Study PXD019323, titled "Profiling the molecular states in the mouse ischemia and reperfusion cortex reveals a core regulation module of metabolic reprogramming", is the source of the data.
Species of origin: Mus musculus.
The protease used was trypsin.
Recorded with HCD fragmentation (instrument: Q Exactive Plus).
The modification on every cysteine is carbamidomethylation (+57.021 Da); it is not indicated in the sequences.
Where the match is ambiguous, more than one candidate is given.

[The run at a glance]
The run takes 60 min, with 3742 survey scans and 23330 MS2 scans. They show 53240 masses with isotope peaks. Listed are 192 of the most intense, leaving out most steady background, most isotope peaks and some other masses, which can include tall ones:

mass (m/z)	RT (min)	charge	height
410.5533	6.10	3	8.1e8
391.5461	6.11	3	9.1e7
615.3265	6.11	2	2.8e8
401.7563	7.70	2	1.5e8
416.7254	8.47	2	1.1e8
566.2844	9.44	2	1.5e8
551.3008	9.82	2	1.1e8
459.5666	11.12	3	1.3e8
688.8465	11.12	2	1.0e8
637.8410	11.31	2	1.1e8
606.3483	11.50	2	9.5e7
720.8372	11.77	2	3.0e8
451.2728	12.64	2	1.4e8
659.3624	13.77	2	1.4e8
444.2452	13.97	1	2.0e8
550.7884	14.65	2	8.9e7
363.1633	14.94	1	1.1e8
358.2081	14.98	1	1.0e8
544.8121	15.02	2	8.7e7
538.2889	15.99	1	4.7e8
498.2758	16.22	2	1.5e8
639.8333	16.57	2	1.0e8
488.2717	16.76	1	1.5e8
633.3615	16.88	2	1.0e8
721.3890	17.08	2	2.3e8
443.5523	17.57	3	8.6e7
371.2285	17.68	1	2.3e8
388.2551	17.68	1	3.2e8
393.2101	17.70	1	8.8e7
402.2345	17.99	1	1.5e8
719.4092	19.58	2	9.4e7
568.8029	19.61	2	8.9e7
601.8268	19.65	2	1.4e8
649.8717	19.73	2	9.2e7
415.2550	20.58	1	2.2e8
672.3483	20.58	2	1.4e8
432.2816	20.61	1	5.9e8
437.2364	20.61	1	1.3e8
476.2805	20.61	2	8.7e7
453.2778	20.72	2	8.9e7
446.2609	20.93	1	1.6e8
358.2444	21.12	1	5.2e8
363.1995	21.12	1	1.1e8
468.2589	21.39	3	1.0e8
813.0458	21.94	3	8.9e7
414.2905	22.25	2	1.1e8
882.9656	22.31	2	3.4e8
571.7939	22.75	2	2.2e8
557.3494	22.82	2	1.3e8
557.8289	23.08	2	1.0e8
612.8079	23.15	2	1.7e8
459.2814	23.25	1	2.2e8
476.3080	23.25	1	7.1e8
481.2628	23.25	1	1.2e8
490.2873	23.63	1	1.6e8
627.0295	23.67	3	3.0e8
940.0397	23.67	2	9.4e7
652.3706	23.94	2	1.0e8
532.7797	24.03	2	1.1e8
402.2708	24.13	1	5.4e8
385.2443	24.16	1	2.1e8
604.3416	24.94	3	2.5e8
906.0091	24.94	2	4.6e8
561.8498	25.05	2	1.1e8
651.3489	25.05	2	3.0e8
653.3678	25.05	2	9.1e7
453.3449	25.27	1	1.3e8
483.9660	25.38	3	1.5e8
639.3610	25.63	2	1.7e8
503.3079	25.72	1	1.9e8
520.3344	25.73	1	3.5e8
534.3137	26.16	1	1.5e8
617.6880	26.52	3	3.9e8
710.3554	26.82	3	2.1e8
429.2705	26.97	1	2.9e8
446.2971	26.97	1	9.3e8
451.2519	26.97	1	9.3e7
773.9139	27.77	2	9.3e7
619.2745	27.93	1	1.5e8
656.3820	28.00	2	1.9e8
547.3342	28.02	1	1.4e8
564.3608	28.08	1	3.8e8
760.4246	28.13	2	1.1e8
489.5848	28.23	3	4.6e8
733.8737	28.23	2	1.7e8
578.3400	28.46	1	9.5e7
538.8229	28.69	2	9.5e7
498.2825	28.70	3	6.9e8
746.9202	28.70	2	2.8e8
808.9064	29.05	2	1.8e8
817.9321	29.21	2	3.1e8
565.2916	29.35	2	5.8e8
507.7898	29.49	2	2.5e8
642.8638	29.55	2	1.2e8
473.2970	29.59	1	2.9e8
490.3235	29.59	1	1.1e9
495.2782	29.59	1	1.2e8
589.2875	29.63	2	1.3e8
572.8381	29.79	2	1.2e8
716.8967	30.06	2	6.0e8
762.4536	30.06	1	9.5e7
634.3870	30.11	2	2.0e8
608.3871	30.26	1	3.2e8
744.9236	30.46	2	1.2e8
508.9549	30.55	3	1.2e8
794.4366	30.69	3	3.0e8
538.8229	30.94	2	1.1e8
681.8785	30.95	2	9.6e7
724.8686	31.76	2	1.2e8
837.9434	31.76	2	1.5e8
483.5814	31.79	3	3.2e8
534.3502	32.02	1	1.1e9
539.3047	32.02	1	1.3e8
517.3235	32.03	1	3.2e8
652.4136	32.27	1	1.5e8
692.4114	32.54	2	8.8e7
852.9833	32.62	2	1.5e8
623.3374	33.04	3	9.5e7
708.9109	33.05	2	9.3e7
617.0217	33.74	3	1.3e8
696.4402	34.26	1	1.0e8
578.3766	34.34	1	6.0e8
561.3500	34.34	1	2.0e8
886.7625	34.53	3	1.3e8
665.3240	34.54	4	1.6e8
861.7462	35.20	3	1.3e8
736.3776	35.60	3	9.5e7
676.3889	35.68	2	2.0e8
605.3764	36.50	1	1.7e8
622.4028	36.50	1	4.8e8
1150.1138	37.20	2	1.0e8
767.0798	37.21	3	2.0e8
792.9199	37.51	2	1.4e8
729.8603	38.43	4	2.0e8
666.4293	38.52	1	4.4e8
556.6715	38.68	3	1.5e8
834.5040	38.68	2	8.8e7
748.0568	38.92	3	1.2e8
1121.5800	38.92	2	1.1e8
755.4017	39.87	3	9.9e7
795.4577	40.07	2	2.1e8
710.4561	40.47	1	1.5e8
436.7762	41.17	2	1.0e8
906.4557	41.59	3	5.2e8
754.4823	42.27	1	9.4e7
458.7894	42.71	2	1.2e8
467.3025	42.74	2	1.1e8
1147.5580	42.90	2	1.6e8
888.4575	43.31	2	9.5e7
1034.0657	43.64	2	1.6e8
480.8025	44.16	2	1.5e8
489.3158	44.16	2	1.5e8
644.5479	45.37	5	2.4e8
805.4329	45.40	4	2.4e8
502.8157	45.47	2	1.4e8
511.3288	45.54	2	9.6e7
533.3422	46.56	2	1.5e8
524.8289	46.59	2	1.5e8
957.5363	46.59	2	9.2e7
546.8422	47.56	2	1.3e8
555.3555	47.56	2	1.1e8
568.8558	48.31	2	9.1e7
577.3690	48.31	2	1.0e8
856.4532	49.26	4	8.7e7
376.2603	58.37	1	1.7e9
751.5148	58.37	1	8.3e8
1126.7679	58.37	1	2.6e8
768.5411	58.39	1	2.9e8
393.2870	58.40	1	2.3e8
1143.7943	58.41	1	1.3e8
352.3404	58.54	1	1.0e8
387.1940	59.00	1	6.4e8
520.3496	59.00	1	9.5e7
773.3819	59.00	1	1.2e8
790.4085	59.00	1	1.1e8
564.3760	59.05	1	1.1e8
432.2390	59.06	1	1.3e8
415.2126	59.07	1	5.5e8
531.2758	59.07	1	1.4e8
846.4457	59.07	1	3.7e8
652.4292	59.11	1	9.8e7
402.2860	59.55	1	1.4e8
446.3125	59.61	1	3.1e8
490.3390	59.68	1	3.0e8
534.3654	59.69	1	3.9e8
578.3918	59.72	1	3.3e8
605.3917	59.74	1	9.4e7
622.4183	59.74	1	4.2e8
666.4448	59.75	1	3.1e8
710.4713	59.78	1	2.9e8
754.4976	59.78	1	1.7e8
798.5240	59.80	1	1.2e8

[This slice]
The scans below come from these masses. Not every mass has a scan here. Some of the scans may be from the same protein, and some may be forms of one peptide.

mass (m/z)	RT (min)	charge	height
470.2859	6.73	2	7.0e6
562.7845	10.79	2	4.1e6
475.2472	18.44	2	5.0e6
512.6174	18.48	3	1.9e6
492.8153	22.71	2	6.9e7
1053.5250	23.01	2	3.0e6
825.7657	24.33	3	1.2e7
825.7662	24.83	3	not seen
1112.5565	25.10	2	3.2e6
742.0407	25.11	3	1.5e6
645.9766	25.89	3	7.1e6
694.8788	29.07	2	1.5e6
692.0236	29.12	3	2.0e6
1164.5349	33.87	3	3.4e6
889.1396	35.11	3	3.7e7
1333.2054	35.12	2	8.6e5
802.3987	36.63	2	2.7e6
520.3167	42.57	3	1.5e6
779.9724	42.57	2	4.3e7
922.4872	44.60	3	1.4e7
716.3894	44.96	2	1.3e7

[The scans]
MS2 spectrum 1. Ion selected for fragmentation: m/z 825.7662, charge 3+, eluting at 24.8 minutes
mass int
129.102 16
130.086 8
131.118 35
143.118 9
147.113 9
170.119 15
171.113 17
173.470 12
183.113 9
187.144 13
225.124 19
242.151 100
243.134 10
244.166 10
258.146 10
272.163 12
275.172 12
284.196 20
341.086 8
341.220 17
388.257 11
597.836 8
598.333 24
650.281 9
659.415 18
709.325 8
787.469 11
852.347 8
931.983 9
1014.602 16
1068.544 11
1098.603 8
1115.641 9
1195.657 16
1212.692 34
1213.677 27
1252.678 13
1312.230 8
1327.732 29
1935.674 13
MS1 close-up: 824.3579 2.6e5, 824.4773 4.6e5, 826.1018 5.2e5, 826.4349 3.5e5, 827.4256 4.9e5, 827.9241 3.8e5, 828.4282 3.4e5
Peak identities: 242.151 -> b2 | 1212.692 -> y10 | 1327.732 -> y11 | 598.333 -> y10-NH3 2+ | 225.124 -> b2-NH3 | 659.415 -> y5 | 341.220 -> b3 | 171.113 -> internal-VA | 129.102 -> y1-H2O | 1014.602 -> y8 | 275.172 -> y2 | 272.163 -> internal-GK[+86.0368] | 388.257 -> y3 | 787.469 -> y6 | 244.166 -> internal-GK[+86.0368]-CO | 258.146 -> y2-NH3 | 147.113 -> y1 | 1115.641 -> y9 | 143.118 -> internal-VA-CO | 130.086 -> y1-NH3
Putative peptide: LQVASDENYKDPTNLQGK[+86.0368]LQK, probability 0.90
From: Spectrin alpha chain, non-erythrocytic 1 (Sptan1, P16546)

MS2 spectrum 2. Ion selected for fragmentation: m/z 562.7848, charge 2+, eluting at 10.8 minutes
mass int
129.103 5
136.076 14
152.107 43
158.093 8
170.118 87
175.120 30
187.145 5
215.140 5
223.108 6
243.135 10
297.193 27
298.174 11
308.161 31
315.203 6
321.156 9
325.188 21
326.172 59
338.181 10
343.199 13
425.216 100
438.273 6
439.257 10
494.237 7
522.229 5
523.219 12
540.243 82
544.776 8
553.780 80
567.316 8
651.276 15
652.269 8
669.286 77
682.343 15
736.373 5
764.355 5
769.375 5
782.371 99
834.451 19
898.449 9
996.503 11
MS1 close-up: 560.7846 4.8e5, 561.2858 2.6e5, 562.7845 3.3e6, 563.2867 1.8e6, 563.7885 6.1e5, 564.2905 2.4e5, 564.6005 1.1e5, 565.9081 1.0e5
Peak identities: 425.216 -> y3 | 782.371 -> y6 | 540.243 -> y4 | 553.780 -> prec-H2O 2+ | 669.286 -> y5 | 326.172 -> b2-NH3 | 175.120 -> y1 | 325.188 -> b2-H2O | 651.276 -> y5-H2O | 682.343 -> b5-H2O | 136.076 -> imm. Y | 343.199 -> b2 | 523.219 -> y4-NH3 | 996.503 -> y7 | 338.181 -> y2 | 439.257 -> b3-NH3 | 243.135 -> internal-LE | 321.156 -> y2-NH3 | 567.316 -> b4-H2O | 158.093 -> y1-NH3 | 438.273 -> b3-H2O | 315.203 -> a2 | 215.140 -> internal-LE-CO | 769.375 -> b6-H2O | 522.229 -> y4-H2O | 764.355 -> y6-H2O
Putative peptide: QK[+86.0368]LEDSYR, probability 0.90
From: Spectrin alpha chain, non-erythrocytic 1 (Sptan1, P16546)

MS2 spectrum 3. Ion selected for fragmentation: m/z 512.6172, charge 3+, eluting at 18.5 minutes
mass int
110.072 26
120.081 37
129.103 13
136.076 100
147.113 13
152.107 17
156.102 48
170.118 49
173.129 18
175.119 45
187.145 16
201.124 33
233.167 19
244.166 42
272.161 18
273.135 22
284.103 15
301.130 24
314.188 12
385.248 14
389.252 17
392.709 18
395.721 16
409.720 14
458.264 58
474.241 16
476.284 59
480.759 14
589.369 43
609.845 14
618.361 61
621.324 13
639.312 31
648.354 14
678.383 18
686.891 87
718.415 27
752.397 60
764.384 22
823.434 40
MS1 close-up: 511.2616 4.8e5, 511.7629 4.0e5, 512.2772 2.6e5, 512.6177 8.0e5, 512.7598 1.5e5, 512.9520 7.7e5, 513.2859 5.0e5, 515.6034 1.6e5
Peak identities: 136.076 -> imm. Y | 686.891 -> y10 2+ | 618.361 -> y9 2+ | 476.284 -> y4 | 458.264 -> y10 3+ | 175.119 -> y1 | 589.369 -> y5 | 120.081 -> imm. F | 201.124 -> internal-LS | 718.415 -> y6 | 110.072 -> imm. H | 301.130 -> b2 | 273.135 -> a2 | 678.383 -> y10-NH3 2+ | 173.129 -> internal-LS-CO | 389.252 -> y3 | 474.241 -> b6 2+ | 609.845 -> y9-NH3 2+ | 409.720 -> b5 2+
Putative peptide: YHRFK[+86.0368]ELSTLR, probability 0.90
From: Spectrin alpha chain, non-erythrocytic 1 (Sptan1, P16546)

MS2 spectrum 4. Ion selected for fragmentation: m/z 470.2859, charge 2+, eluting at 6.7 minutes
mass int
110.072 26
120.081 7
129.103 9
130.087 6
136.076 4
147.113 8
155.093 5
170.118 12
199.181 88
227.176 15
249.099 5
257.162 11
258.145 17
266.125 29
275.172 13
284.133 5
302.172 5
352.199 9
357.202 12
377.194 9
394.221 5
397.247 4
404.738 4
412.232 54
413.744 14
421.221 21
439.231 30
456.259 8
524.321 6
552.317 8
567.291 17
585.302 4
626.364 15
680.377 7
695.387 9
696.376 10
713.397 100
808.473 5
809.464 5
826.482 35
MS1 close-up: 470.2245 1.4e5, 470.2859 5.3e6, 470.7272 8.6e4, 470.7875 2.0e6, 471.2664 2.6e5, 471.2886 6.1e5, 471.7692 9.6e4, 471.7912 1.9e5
Peak identities: 713.397 -> y5 | 199.181 -> a2 | 412.232 -> y3 | 826.482 -> y6 | 439.231 -> internal-SK[+86.0368]H | 266.125 -> internal-HQ | 110.072 -> imm. H | 421.221 -> internal-SK[+86.0368]H-H2O | 567.291 -> internal-SK[+86.0368]HQ | 258.145 -> y2-NH3 | 227.176 -> b2 | 626.364 -> y4 | 413.744 -> y6 2+ | 275.172 -> y2 | 357.202 -> y5 2+ | 257.162 -> y2-H2O | 696.376 -> y5-NH3 | 352.199 -> internal-K[+86.0368]H | 129.103 -> y1-H2O | 695.387 -> y5-H2O | 147.113 -> y1 | 552.317 -> internal-LSK[+86.0368]H | 130.087 -> y1-NH3 | 808.473 -> y6-H2O | 302.172 -> internal-SK[+86.0368] | 394.221 -> y3-H2O | 404.738 -> y6-H2O 2+
Putative peptide: LLSK[+86.0368]HQK, probability 0.90
From: a variant or close relative of Spectrin alpha chain, non-erythrocytic 1 (Sptan1, P16546)

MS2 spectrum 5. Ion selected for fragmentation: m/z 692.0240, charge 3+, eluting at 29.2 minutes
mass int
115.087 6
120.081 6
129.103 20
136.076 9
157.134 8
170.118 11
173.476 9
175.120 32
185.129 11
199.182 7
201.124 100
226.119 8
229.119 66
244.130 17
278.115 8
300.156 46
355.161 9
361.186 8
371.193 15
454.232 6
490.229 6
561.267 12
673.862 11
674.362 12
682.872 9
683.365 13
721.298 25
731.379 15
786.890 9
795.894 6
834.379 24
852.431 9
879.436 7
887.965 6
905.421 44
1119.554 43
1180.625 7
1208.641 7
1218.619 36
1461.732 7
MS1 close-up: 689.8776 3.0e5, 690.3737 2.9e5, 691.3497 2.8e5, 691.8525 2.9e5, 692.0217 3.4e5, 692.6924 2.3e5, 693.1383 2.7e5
Peak identities: 201.124 -> a2 | 229.119 -> b2 | 300.156 -> b3 | 905.421 -> y8 | 1119.554 -> y9 | 1218.619 -> y10 | 175.120 -> y1 | 721.298 -> y6 | 834.379 -> y7 | 244.130 -> internal-DK | 731.379 -> y12 2+ | 371.193 -> b4 | 561.267 -> y5 | 674.362 -> y11 2+ M+1 | 673.862 -> y11 2+ | 185.129 -> internal-LA | 852.431 -> y14 2+ | 786.890 -> y13-H2O 2+ | 157.134 -> internal-LA-CO | 361.186 -> y3 | 1461.732 -> y12 | 879.436 -> y15-NH3 2+ | 887.965 -> y15 2+ | 795.894 -> y13 2+ | 490.229 -> y4
Putative peptide: DLAALEDKVK[+86.0368]ALCAEADR, probability 0.85
From: Spectrin alpha chain, non-erythrocytic 1 (Sptan1, P16546)

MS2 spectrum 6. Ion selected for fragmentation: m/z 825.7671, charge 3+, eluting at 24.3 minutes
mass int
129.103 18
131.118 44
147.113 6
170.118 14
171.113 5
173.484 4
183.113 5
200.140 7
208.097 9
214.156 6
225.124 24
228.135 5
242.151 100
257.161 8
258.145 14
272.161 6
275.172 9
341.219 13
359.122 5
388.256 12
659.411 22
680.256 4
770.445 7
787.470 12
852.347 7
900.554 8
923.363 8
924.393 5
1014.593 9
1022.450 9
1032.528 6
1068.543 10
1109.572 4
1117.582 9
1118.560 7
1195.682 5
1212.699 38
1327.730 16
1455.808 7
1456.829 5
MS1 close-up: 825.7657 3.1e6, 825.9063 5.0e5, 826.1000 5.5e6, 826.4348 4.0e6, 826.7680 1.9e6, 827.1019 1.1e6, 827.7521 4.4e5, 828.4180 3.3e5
Same precursor as scan 1. Shared peaks include that scan's y1, y2, y3, y5, y6, y8, y10 and y11.
Peak identities: 242.151 -> b2 | 1212.699 -> y10 | 225.124 -> b2-NH3 | 659.411 -> y5 | 129.103 -> y1-H2O | 1327.730 -> y11 | 258.145 -> y2-NH3 | 341.219 -> b3 | 388.256 -> y3 | 787.470 -> y6 | 275.172 -> y2 | 1014.593 -> y8 | 1117.582 -> y19 2+ | 900.554 -> y7 | 257.161 -> y2-H2O | 770.445 -> y6-NH3 | 200.140 -> internal-QV-CO | 1455.808 -> y12 | 1032.528 -> y17 2+ | 214.156 -> a2 | 147.113 -> y1 | 272.161 -> internal-GK[+86.0368] | 1195.682 -> y10-NH3 | 228.135 -> internal-QV | 171.113 -> internal-VA | 359.122 -> internal-DEN
Putative peptide: LQVASDENYKDPTNLQGK[+86.0368]LQK, probability 0.90
From: Spectrin alpha chain, non-erythrocytic 1 (Sptan1, P16546)

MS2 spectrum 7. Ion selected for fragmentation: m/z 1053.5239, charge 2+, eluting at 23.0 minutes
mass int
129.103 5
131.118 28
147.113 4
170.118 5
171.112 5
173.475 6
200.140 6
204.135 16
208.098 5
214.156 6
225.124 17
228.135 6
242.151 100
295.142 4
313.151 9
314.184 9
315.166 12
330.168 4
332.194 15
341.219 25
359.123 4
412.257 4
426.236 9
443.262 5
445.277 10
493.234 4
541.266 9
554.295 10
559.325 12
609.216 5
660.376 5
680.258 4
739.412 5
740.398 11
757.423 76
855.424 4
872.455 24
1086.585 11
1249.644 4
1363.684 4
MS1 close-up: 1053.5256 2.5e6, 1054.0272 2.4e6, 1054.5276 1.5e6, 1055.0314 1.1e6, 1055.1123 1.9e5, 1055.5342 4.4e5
Relative to scan 1, the neutral mass is about 369.24 Da lighter. Recurring here: that scan's b2, b3 and y1.
Peak identities: 242.151 -> b2 | 757.423 -> y7 | 341.219 -> b3 | 872.455 -> y8 | 225.124 -> b2-NH3 | 204.135 -> y2 | 332.194 -> y3 | 315.166 -> y3-NH3 | 559.325 -> y5 | 740.398 -> y7-NH3 | 1086.585 -> y9 | 445.277 -> y4 | 554.295 -> internal-PTNLQ | 426.236 -> internal-PTNL | 313.151 -> internal-PTN | 314.184 -> y3-H2O | 228.135 -> internal-QV | 200.140 -> internal-QV-CO | 214.156 -> a2 | 171.112 -> internal-VA | 129.103 -> y1-H2O | 660.376 -> y6 | 739.412 -> y7-H2O | 493.234 -> internal-YK[+86.0368]D | 1249.644 -> y10 | 147.113 -> y1 | 855.424 -> y8-NH3 | 295.142 -> internal-PTN-H2O | 412.257 -> b4 | 330.168 -> internal-K[+86.0368]D | 1363.684 -> y11 | 359.123 -> internal-DEN
Putative peptide: LQVASDENYK[+86.0368]DPTNLQGK, probability 0.90
From: Spectrin alpha chain, non-erythrocytic 1 (Sptan1, P16546)

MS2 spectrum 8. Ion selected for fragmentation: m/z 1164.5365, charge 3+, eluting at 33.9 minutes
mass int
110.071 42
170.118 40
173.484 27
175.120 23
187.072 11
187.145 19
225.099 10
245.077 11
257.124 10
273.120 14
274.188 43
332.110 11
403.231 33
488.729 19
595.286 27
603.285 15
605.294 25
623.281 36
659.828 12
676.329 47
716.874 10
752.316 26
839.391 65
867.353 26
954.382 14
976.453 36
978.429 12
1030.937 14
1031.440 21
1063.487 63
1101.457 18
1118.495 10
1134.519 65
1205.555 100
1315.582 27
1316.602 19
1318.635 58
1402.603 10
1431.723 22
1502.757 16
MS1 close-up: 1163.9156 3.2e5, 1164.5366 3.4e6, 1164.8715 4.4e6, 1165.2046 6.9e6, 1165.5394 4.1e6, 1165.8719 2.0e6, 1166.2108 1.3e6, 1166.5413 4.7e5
Peak identities: 1205.555 -> y11 | 839.391 -> y7 | 1134.519 -> y10 | 1063.487 -> y9 | 1318.635 -> y12 | 676.329 -> y6 | 274.188 -> y2 | 110.071 -> imm. H | 623.281 -> b6 | 976.453 -> y8 | 403.231 -> y3 | 1315.582 -> b11 | 595.286 -> a6 | 752.316 -> b7 | 867.353 -> b8 | 605.294 -> y5 | 175.120 -> y1 | 1431.723 -> y13 | 1031.440 -> b19 2+ M+1 | 488.729 -> y8 2+ | 1101.457 -> b10 | 1502.757 -> y14 | 603.285 -> y11 2+ | 1030.937 -> b19 2+ | 954.382 -> b9 | 273.120 -> internal-SGQ | 659.828 -> y12 2+ | 332.110 -> internal-EDS | 187.072 -> b2 | 245.077 -> internal-ED | 225.099 -> internal-SH | 257.124 -> internal-GQA | 1402.603 -> b12
Putative peptide: GEIDAHEDSFK[+86.0368]SADESGQALLAASHYASDEVR, probability 0.90
From: Spectrin alpha chain, non-erythrocytic 1 (Sptan1, P16546)

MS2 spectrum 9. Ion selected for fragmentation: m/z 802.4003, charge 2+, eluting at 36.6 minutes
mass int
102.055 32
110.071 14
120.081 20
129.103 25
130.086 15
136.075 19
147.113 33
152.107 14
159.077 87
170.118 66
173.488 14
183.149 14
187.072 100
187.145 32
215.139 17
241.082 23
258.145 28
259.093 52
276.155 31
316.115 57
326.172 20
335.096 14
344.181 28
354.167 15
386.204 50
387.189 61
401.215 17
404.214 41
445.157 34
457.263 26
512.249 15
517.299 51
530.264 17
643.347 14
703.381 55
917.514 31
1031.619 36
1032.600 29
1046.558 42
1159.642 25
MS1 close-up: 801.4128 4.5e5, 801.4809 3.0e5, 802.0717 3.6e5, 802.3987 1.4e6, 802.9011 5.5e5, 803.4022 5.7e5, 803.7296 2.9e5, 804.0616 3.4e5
Peak identities: 187.072 -> b2 | 159.077 -> a2 | 387.189 -> y3-NH3 | 316.115 -> b3 | 703.381 -> y5 | 259.093 -> internal-EE | 517.299 -> y4 | 386.204 -> y3-H2O | 1046.558 -> y7 | 404.214 -> y3 | 445.157 -> b4 | 147.113 -> y1 | 102.055 -> imm. E | 276.155 -> y2 | 917.514 -> y6 | 258.145 -> y2-H2O | 344.181 -> internal-EK[+86.0368] | 1159.642 -> y8 | 129.103 -> y1-H2O | 241.082 -> internal-EE-H2O | 326.172 -> internal-EK[+86.0368]-H2O | 530.264 -> internal-EK[+86.0368]W | 512.249 -> internal-EK[+86.0368]W-H2O | 130.086 -> y1-NH3 | 643.347 -> internal-LEK[+86.0368]W
Putative peptide: DAEELEK[+86.0368]WIQEK, probability 0.90
From: Spectrin alpha chain, non-erythrocytic 1 (Sptan1, P16546)

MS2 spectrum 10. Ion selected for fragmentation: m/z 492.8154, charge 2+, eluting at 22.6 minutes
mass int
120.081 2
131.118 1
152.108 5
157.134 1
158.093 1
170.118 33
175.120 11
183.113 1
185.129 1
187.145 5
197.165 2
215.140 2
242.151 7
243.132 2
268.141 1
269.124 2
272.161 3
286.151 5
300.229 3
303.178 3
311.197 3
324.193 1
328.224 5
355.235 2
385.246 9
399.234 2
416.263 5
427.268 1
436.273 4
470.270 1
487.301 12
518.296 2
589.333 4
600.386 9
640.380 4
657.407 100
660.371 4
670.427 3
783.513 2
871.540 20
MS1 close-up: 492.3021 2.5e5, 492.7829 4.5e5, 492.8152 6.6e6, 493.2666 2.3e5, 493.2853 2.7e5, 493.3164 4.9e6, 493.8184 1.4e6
Peak identities: 657.407 -> y6 | 871.540 -> y7 | 487.301 -> y4 | 175.120 -> y1 | 600.386 -> y5 | 385.246 -> b3 | 242.151 -> internal-LQ | 286.151 -> y2-NH3 | 328.224 -> b2 | 416.263 -> y3 | 436.273 -> y7 2+ | 640.380 -> y6-NH3 | 300.229 -> a2 | 311.197 -> b2-NH3 | 303.178 -> y2 | 272.161 -> internal-K[+86.0368]G | 399.234 -> y3-NH3 | 355.235 -> internal-GLAL | 470.270 -> y4-NH3 | 185.129 -> internal-LA | 158.093 -> y1-NH3 | 157.134 -> internal-LA-CO
Putative peptide: LK[+86.0368]GLALQR, probability 0.90
From: Spectrin alpha chain, non-erythrocytic 1 (Sptan1, P16546)

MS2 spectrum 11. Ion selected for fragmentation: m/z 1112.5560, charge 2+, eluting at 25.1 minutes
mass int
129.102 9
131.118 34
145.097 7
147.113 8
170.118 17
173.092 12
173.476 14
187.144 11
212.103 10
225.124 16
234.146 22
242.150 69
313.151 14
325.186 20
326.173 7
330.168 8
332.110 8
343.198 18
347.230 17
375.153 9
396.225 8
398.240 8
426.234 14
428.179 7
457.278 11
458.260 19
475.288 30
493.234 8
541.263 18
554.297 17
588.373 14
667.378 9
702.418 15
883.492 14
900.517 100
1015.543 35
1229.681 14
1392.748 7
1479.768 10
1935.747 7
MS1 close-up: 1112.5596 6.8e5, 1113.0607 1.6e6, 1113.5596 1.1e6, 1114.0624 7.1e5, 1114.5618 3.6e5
Peak identities: 900.517 -> y8 | 242.150 -> b2 | 1015.543 -> y9 | 475.288 -> y4 | 234.146 -> y2 | 325.186 -> b3-H2O | 458.260 -> y4-NH3 | 343.198 -> b3 | 554.297 -> internal-PTNIQ | 347.230 -> y3 | 225.124 -> b2-NH3 | 702.418 -> y6 | 588.373 -> y5 | 1229.681 -> y10 | 426.234 -> internal-PTNI | 313.151 -> internal-PTN | 883.492 -> y8-NH3 | 173.092 -> internal-TA | 457.278 -> y4-H2O | 1479.768 -> y12 | 667.378 -> internal-PTNIQL | 129.102 -> y1-H2O | 375.153 -> internal-TASD | 396.225 -> b4-H2O | 330.168 -> internal-K[+86.0368]D | 147.113 -> y1 | 493.234 -> internal-YK[+86.0368]D | 332.110 -> internal-SDE | 428.179 -> internal-DPTN | 1392.748 -> y11 | 326.173 -> b3-NH3 | 145.097 -> internal-TA-CO
Putative peptide: LQTASDESYK[+86.0368]DPTNIQLSK, probability 0.90
From: a variant or close relative of Spectrin alpha chain, non-erythrocytic 1 (Sptan1, P16546)

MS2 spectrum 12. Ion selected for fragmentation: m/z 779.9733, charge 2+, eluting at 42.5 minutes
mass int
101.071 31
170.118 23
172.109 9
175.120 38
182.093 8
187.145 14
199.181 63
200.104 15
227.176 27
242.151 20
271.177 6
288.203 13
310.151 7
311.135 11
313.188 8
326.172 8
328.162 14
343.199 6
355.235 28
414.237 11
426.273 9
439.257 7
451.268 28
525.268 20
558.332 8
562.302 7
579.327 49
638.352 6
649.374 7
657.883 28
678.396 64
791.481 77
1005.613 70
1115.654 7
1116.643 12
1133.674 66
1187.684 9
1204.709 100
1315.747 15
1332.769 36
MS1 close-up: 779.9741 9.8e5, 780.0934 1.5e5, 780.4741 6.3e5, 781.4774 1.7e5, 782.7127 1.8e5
Peak identities: 1204.709 -> y9 | 791.481 -> y6 | 1005.613 -> y7 | 1133.674 -> y8 | 678.396 -> y5 | 199.181 -> a2 | 579.327 -> y4 | 175.120 -> y1 | 1332.769 -> y10 | 101.071 -> imm. Q | 451.268 -> y3 | 355.235 -> b3 | 227.176 -> b2 | 242.151 -> internal-LQ | 200.104 -> internal-QA | 1315.747 -> y10-NH3 | 328.162 -> internal-QAQ | 288.203 -> y2 | 1116.643 -> y8-NH3 | 414.237 -> internal-AQK[+86.0368] | 426.273 -> b4 | 1187.684 -> y9-NH3 | 172.109 -> internal-QA-CO | 313.188 -> internal-LQA | 562.302 -> y4-NH3 | 343.199 -> internal-QK[+86.0368] | 271.177 -> y2-NH3
Putative peptide: LLQAQK[+86.0368]LVQYLR, probability 0.90
From: Spectrin alpha chain, non-erythrocytic 1 (Sptan1, P16546)

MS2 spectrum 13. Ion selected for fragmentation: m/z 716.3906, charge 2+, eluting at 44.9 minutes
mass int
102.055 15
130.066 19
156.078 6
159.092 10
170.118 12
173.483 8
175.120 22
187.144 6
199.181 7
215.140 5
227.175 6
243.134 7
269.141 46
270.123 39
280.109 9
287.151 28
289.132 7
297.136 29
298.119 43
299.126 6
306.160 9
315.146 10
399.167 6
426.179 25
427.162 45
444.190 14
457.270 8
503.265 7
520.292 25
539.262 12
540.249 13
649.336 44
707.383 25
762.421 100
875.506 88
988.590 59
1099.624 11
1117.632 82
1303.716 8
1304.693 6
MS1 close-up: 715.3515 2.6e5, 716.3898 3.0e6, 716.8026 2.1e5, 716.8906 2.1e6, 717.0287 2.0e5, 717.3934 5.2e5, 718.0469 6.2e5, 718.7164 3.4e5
Peak identities: 762.421 -> y5 | 875.506 -> y6 | 1117.632 -> y8 | 988.590 -> y7 | 427.162 -> b3-NH3 | 649.336 -> y4 | 298.119 -> b2-NH3 | 297.136 -> b2-H2O | 287.151 -> a2 | 426.179 -> b3-H2O | 520.292 -> y3 | 707.383 -> prec-H2O 2+ | 175.120 -> y1 | 102.055 -> imm. E | 444.190 -> b3 | 540.249 -> b4-NH3 | 539.262 -> b4-H2O | 1099.624 -> y8-H2O | 159.092 -> imm. W | 315.146 -> b2 | 306.160 -> y2 | 1303.716 -> y9 | 457.270 -> internal-LEK[+86.0368] | 243.134 -> internal-EL | 503.265 -> y3-NH3 | 199.181 -> internal-LL-CO | 289.132 -> y2-NH3 | 227.175 -> internal-LL | 215.140 -> internal-EL-CO
Putative peptide: QWELLLEK[+86.0368]MR, probability 0.90
From: Spectrin alpha chain, non-erythrocytic 1 (Sptan1, P16546)

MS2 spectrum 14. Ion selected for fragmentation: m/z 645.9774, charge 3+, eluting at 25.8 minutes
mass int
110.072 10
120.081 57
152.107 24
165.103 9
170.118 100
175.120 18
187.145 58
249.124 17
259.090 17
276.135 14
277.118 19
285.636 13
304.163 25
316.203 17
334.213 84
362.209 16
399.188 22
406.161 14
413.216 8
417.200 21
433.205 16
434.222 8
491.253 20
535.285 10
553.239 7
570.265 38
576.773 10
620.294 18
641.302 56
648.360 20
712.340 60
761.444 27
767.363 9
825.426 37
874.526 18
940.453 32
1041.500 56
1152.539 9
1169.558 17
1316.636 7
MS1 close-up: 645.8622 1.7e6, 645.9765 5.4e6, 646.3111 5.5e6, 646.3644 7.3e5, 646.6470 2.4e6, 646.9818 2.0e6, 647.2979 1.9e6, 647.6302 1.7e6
Peak identities: 334.213 -> a2 | 712.340 -> y6 | 187.145 -> a1 | 120.081 -> imm. F | 641.302 -> y5 | 1041.500 -> y9 | 570.265 -> y4 | 825.426 -> y7 | 940.453 -> y8 | 304.163 -> y2 | 491.253 -> b3 | 277.118 -> internal-FE | 620.294 -> b4 | 175.120 -> y1 | 1169.558 -> y10 | 249.124 -> internal-FE-CO | 362.209 -> b2 | 433.205 -> y3 | 276.135 -> internal-FQ | 406.161 -> internal-FEE | 285.636 -> y4 2+ | 110.072 -> imm. H | 576.773 -> y10-NH3 2+ | 1152.539 -> y10-NH3 | 767.363 -> b5 | 413.216 -> y7 2+ | 553.239 -> y4-NH3 | 1316.636 -> y11
Putative peptide: K[+86.0368]FEEFQTDLAAHEER, probability 0.90
From: Spectrin alpha chain, non-erythrocytic 1 (Sptan1, P16546)

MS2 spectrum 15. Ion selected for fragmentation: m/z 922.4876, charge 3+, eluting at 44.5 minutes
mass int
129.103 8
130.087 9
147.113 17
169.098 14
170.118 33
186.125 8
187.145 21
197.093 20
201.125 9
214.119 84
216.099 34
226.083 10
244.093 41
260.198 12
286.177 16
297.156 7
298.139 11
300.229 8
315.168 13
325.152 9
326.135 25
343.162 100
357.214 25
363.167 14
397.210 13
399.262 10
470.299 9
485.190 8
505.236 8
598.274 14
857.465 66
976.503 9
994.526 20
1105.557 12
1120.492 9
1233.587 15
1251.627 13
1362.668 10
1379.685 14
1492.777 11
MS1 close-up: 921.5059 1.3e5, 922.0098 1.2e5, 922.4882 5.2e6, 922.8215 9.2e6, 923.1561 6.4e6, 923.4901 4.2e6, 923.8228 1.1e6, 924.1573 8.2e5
Peak identities: 343.162 -> b3 | 214.119 -> b2 | 857.465 -> y7 | 244.093 -> internal-NE | 216.099 -> internal-SQ | 357.214 -> internal-AAK[+86.0368] | 326.135 -> b3-NH3 | 187.145 -> y3 2+ | 994.526 -> y8 | 197.093 -> b2-NH3 | 147.113 -> y1 | 286.177 -> internal-AK[+86.0368] | 598.274 -> internal-PEEEL | 1379.685 -> y11 | 363.167 -> internal-SQF | 315.168 -> a3 | 1251.627 -> y10 | 260.198 -> y2 | 1105.557 -> y9-NH3 | 1492.777 -> y12 | 226.083 -> internal-NE-H2O | 399.262 -> internal-AK[+86.0368]L | 1362.668 -> y11-NH3 | 130.087 -> y1-NH3 | 470.299 -> internal-AAK[+86.0368]L | 325.152 -> b3-H2O | 186.125 -> a2 | 485.190 -> internal-PEEE | 129.103 -> y1-H2O
Putative peptide: VNEVSQFAAK[+86.0368]LIQEQHPEEELIK, probability 0.35
From: Spectrin alpha chain, non-erythrocytic 1 (Sptan1, P16546), if the peptide is right

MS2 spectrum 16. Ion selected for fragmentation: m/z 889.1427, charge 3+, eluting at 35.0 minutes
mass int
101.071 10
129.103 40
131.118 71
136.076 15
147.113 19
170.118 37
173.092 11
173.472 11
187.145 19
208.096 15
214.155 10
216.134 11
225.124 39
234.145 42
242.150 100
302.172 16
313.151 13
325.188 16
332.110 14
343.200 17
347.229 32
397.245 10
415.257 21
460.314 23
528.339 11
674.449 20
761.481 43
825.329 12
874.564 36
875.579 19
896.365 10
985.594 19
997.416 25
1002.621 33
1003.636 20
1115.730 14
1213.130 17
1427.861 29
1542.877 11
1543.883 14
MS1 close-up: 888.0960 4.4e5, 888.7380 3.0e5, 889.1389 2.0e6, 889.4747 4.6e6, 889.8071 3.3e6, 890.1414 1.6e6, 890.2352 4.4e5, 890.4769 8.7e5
Against scan 11, this peptide measures about 441.31 Da heavier. Shared peaks include that scan's b2, b3, y1, y2 and y3.
Peak identities: 242.150 -> b2 | 761.481 -> y6 | 234.145 -> y2 | 129.103 -> y1-H2O | 225.124 -> b2-NH3 | 874.564 -> y7 | 1002.621 -> y8 | 347.229 -> y3 | 1427.861 -> y12 | 460.314 -> y4 | 415.257 -> internal-LSK[+86.0368] | 674.449 -> y5 | 985.594 -> y8-NH3 | 147.113 -> y1 | 343.200 -> b3 | 302.172 -> internal-SK[+86.0368] | 325.188 -> b3-H2O | 136.076 -> imm. Y | 1543.883 -> y13 M+1 | 332.110 -> internal-SDE | 313.151 -> internal-PTN | 1542.877 -> y13 | 528.339 -> internal-LSK[+86.0368]L | 216.134 -> y2-H2O | 173.092 -> internal-TA | 214.155 -> a2 | 397.245 -> internal-LSK[+86.0368]-H2O | 101.071 -> imm. Q
Putative peptide: LQTASDESYKDPTNIQLSK[+86.0368]LLSK, probability 0.90
From: a variant or close relative of Spectrin alpha chain, non-erythrocytic 1 (Sptan1, P16546)

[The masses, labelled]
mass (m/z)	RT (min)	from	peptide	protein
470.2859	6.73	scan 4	LLSK[+86.0368]HQK	a variant or close relative of Sptan1
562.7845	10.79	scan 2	QK[+86.0368]LEDSYR	Sptan1
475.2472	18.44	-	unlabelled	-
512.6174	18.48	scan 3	YHRFK[+86.0368]ELSTLR	Sptan1
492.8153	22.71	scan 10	LK[+86.0368]GLALQR	Sptan1
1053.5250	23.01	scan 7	LQVASDENYK[+86.0368]DPTNLQGK	Sptan1
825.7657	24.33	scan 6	LQVASDENYKDPTNLQGK[+86.0368]LQK	Sptan1
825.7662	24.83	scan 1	LQVASDENYKDPTNLQGK[+86.0368]LQK	Sptan1
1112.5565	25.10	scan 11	LQTASDESYK[+86.0368]DPTNIQLSK	a variant or close relative of Sptan1
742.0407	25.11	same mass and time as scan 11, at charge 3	LQTASDESYK[+86.0368]DPTNIQLSK	a variant or close relative of Sptan1
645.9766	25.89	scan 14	K[+86.0368]FEEFQTDLAAHEER	Sptan1
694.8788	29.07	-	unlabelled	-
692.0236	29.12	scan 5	DLAALEDKVK[+86.0368]ALCAEADR	Sptan1
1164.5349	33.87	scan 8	GEIDAHEDSFK[+86.0368]SADESGQALLAASHYASDEVR	Sptan1
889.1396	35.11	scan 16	LQTASDESYKDPTNIQLSK[+86.0368]LLSK	a variant or close relative of Sptan1
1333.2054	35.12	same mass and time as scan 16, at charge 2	LQTASDESYKDPTNIQLSK[+86.0368]LLSK	a variant or close relative of Sptan1
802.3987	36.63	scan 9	DAEELEK[+86.0368]WIQEK	Sptan1
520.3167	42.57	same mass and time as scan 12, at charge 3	LLQAQK[+86.0368]LVQYLR	Sptan1
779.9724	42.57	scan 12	LLQAQK[+86.0368]LVQYLR	Sptan1
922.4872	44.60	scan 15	VNEVSQFAAK[+86.0368]LIQEQHPEEELIK (only a guess)	Sptan1, if the peptide is right
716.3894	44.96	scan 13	QWELLLEK[+86.0368]MR	Sptan1

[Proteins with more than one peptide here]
- Scans 1, 2, 3, 4, 5, 6, 7, 8, 9, 10, 11, 12, 13, 14 and 16: 14 peptides of Spectrin alpha chain, non-erythrocytic 1 (Sptan1, P16546) or of its close relatives. Scan 15 may belong here too.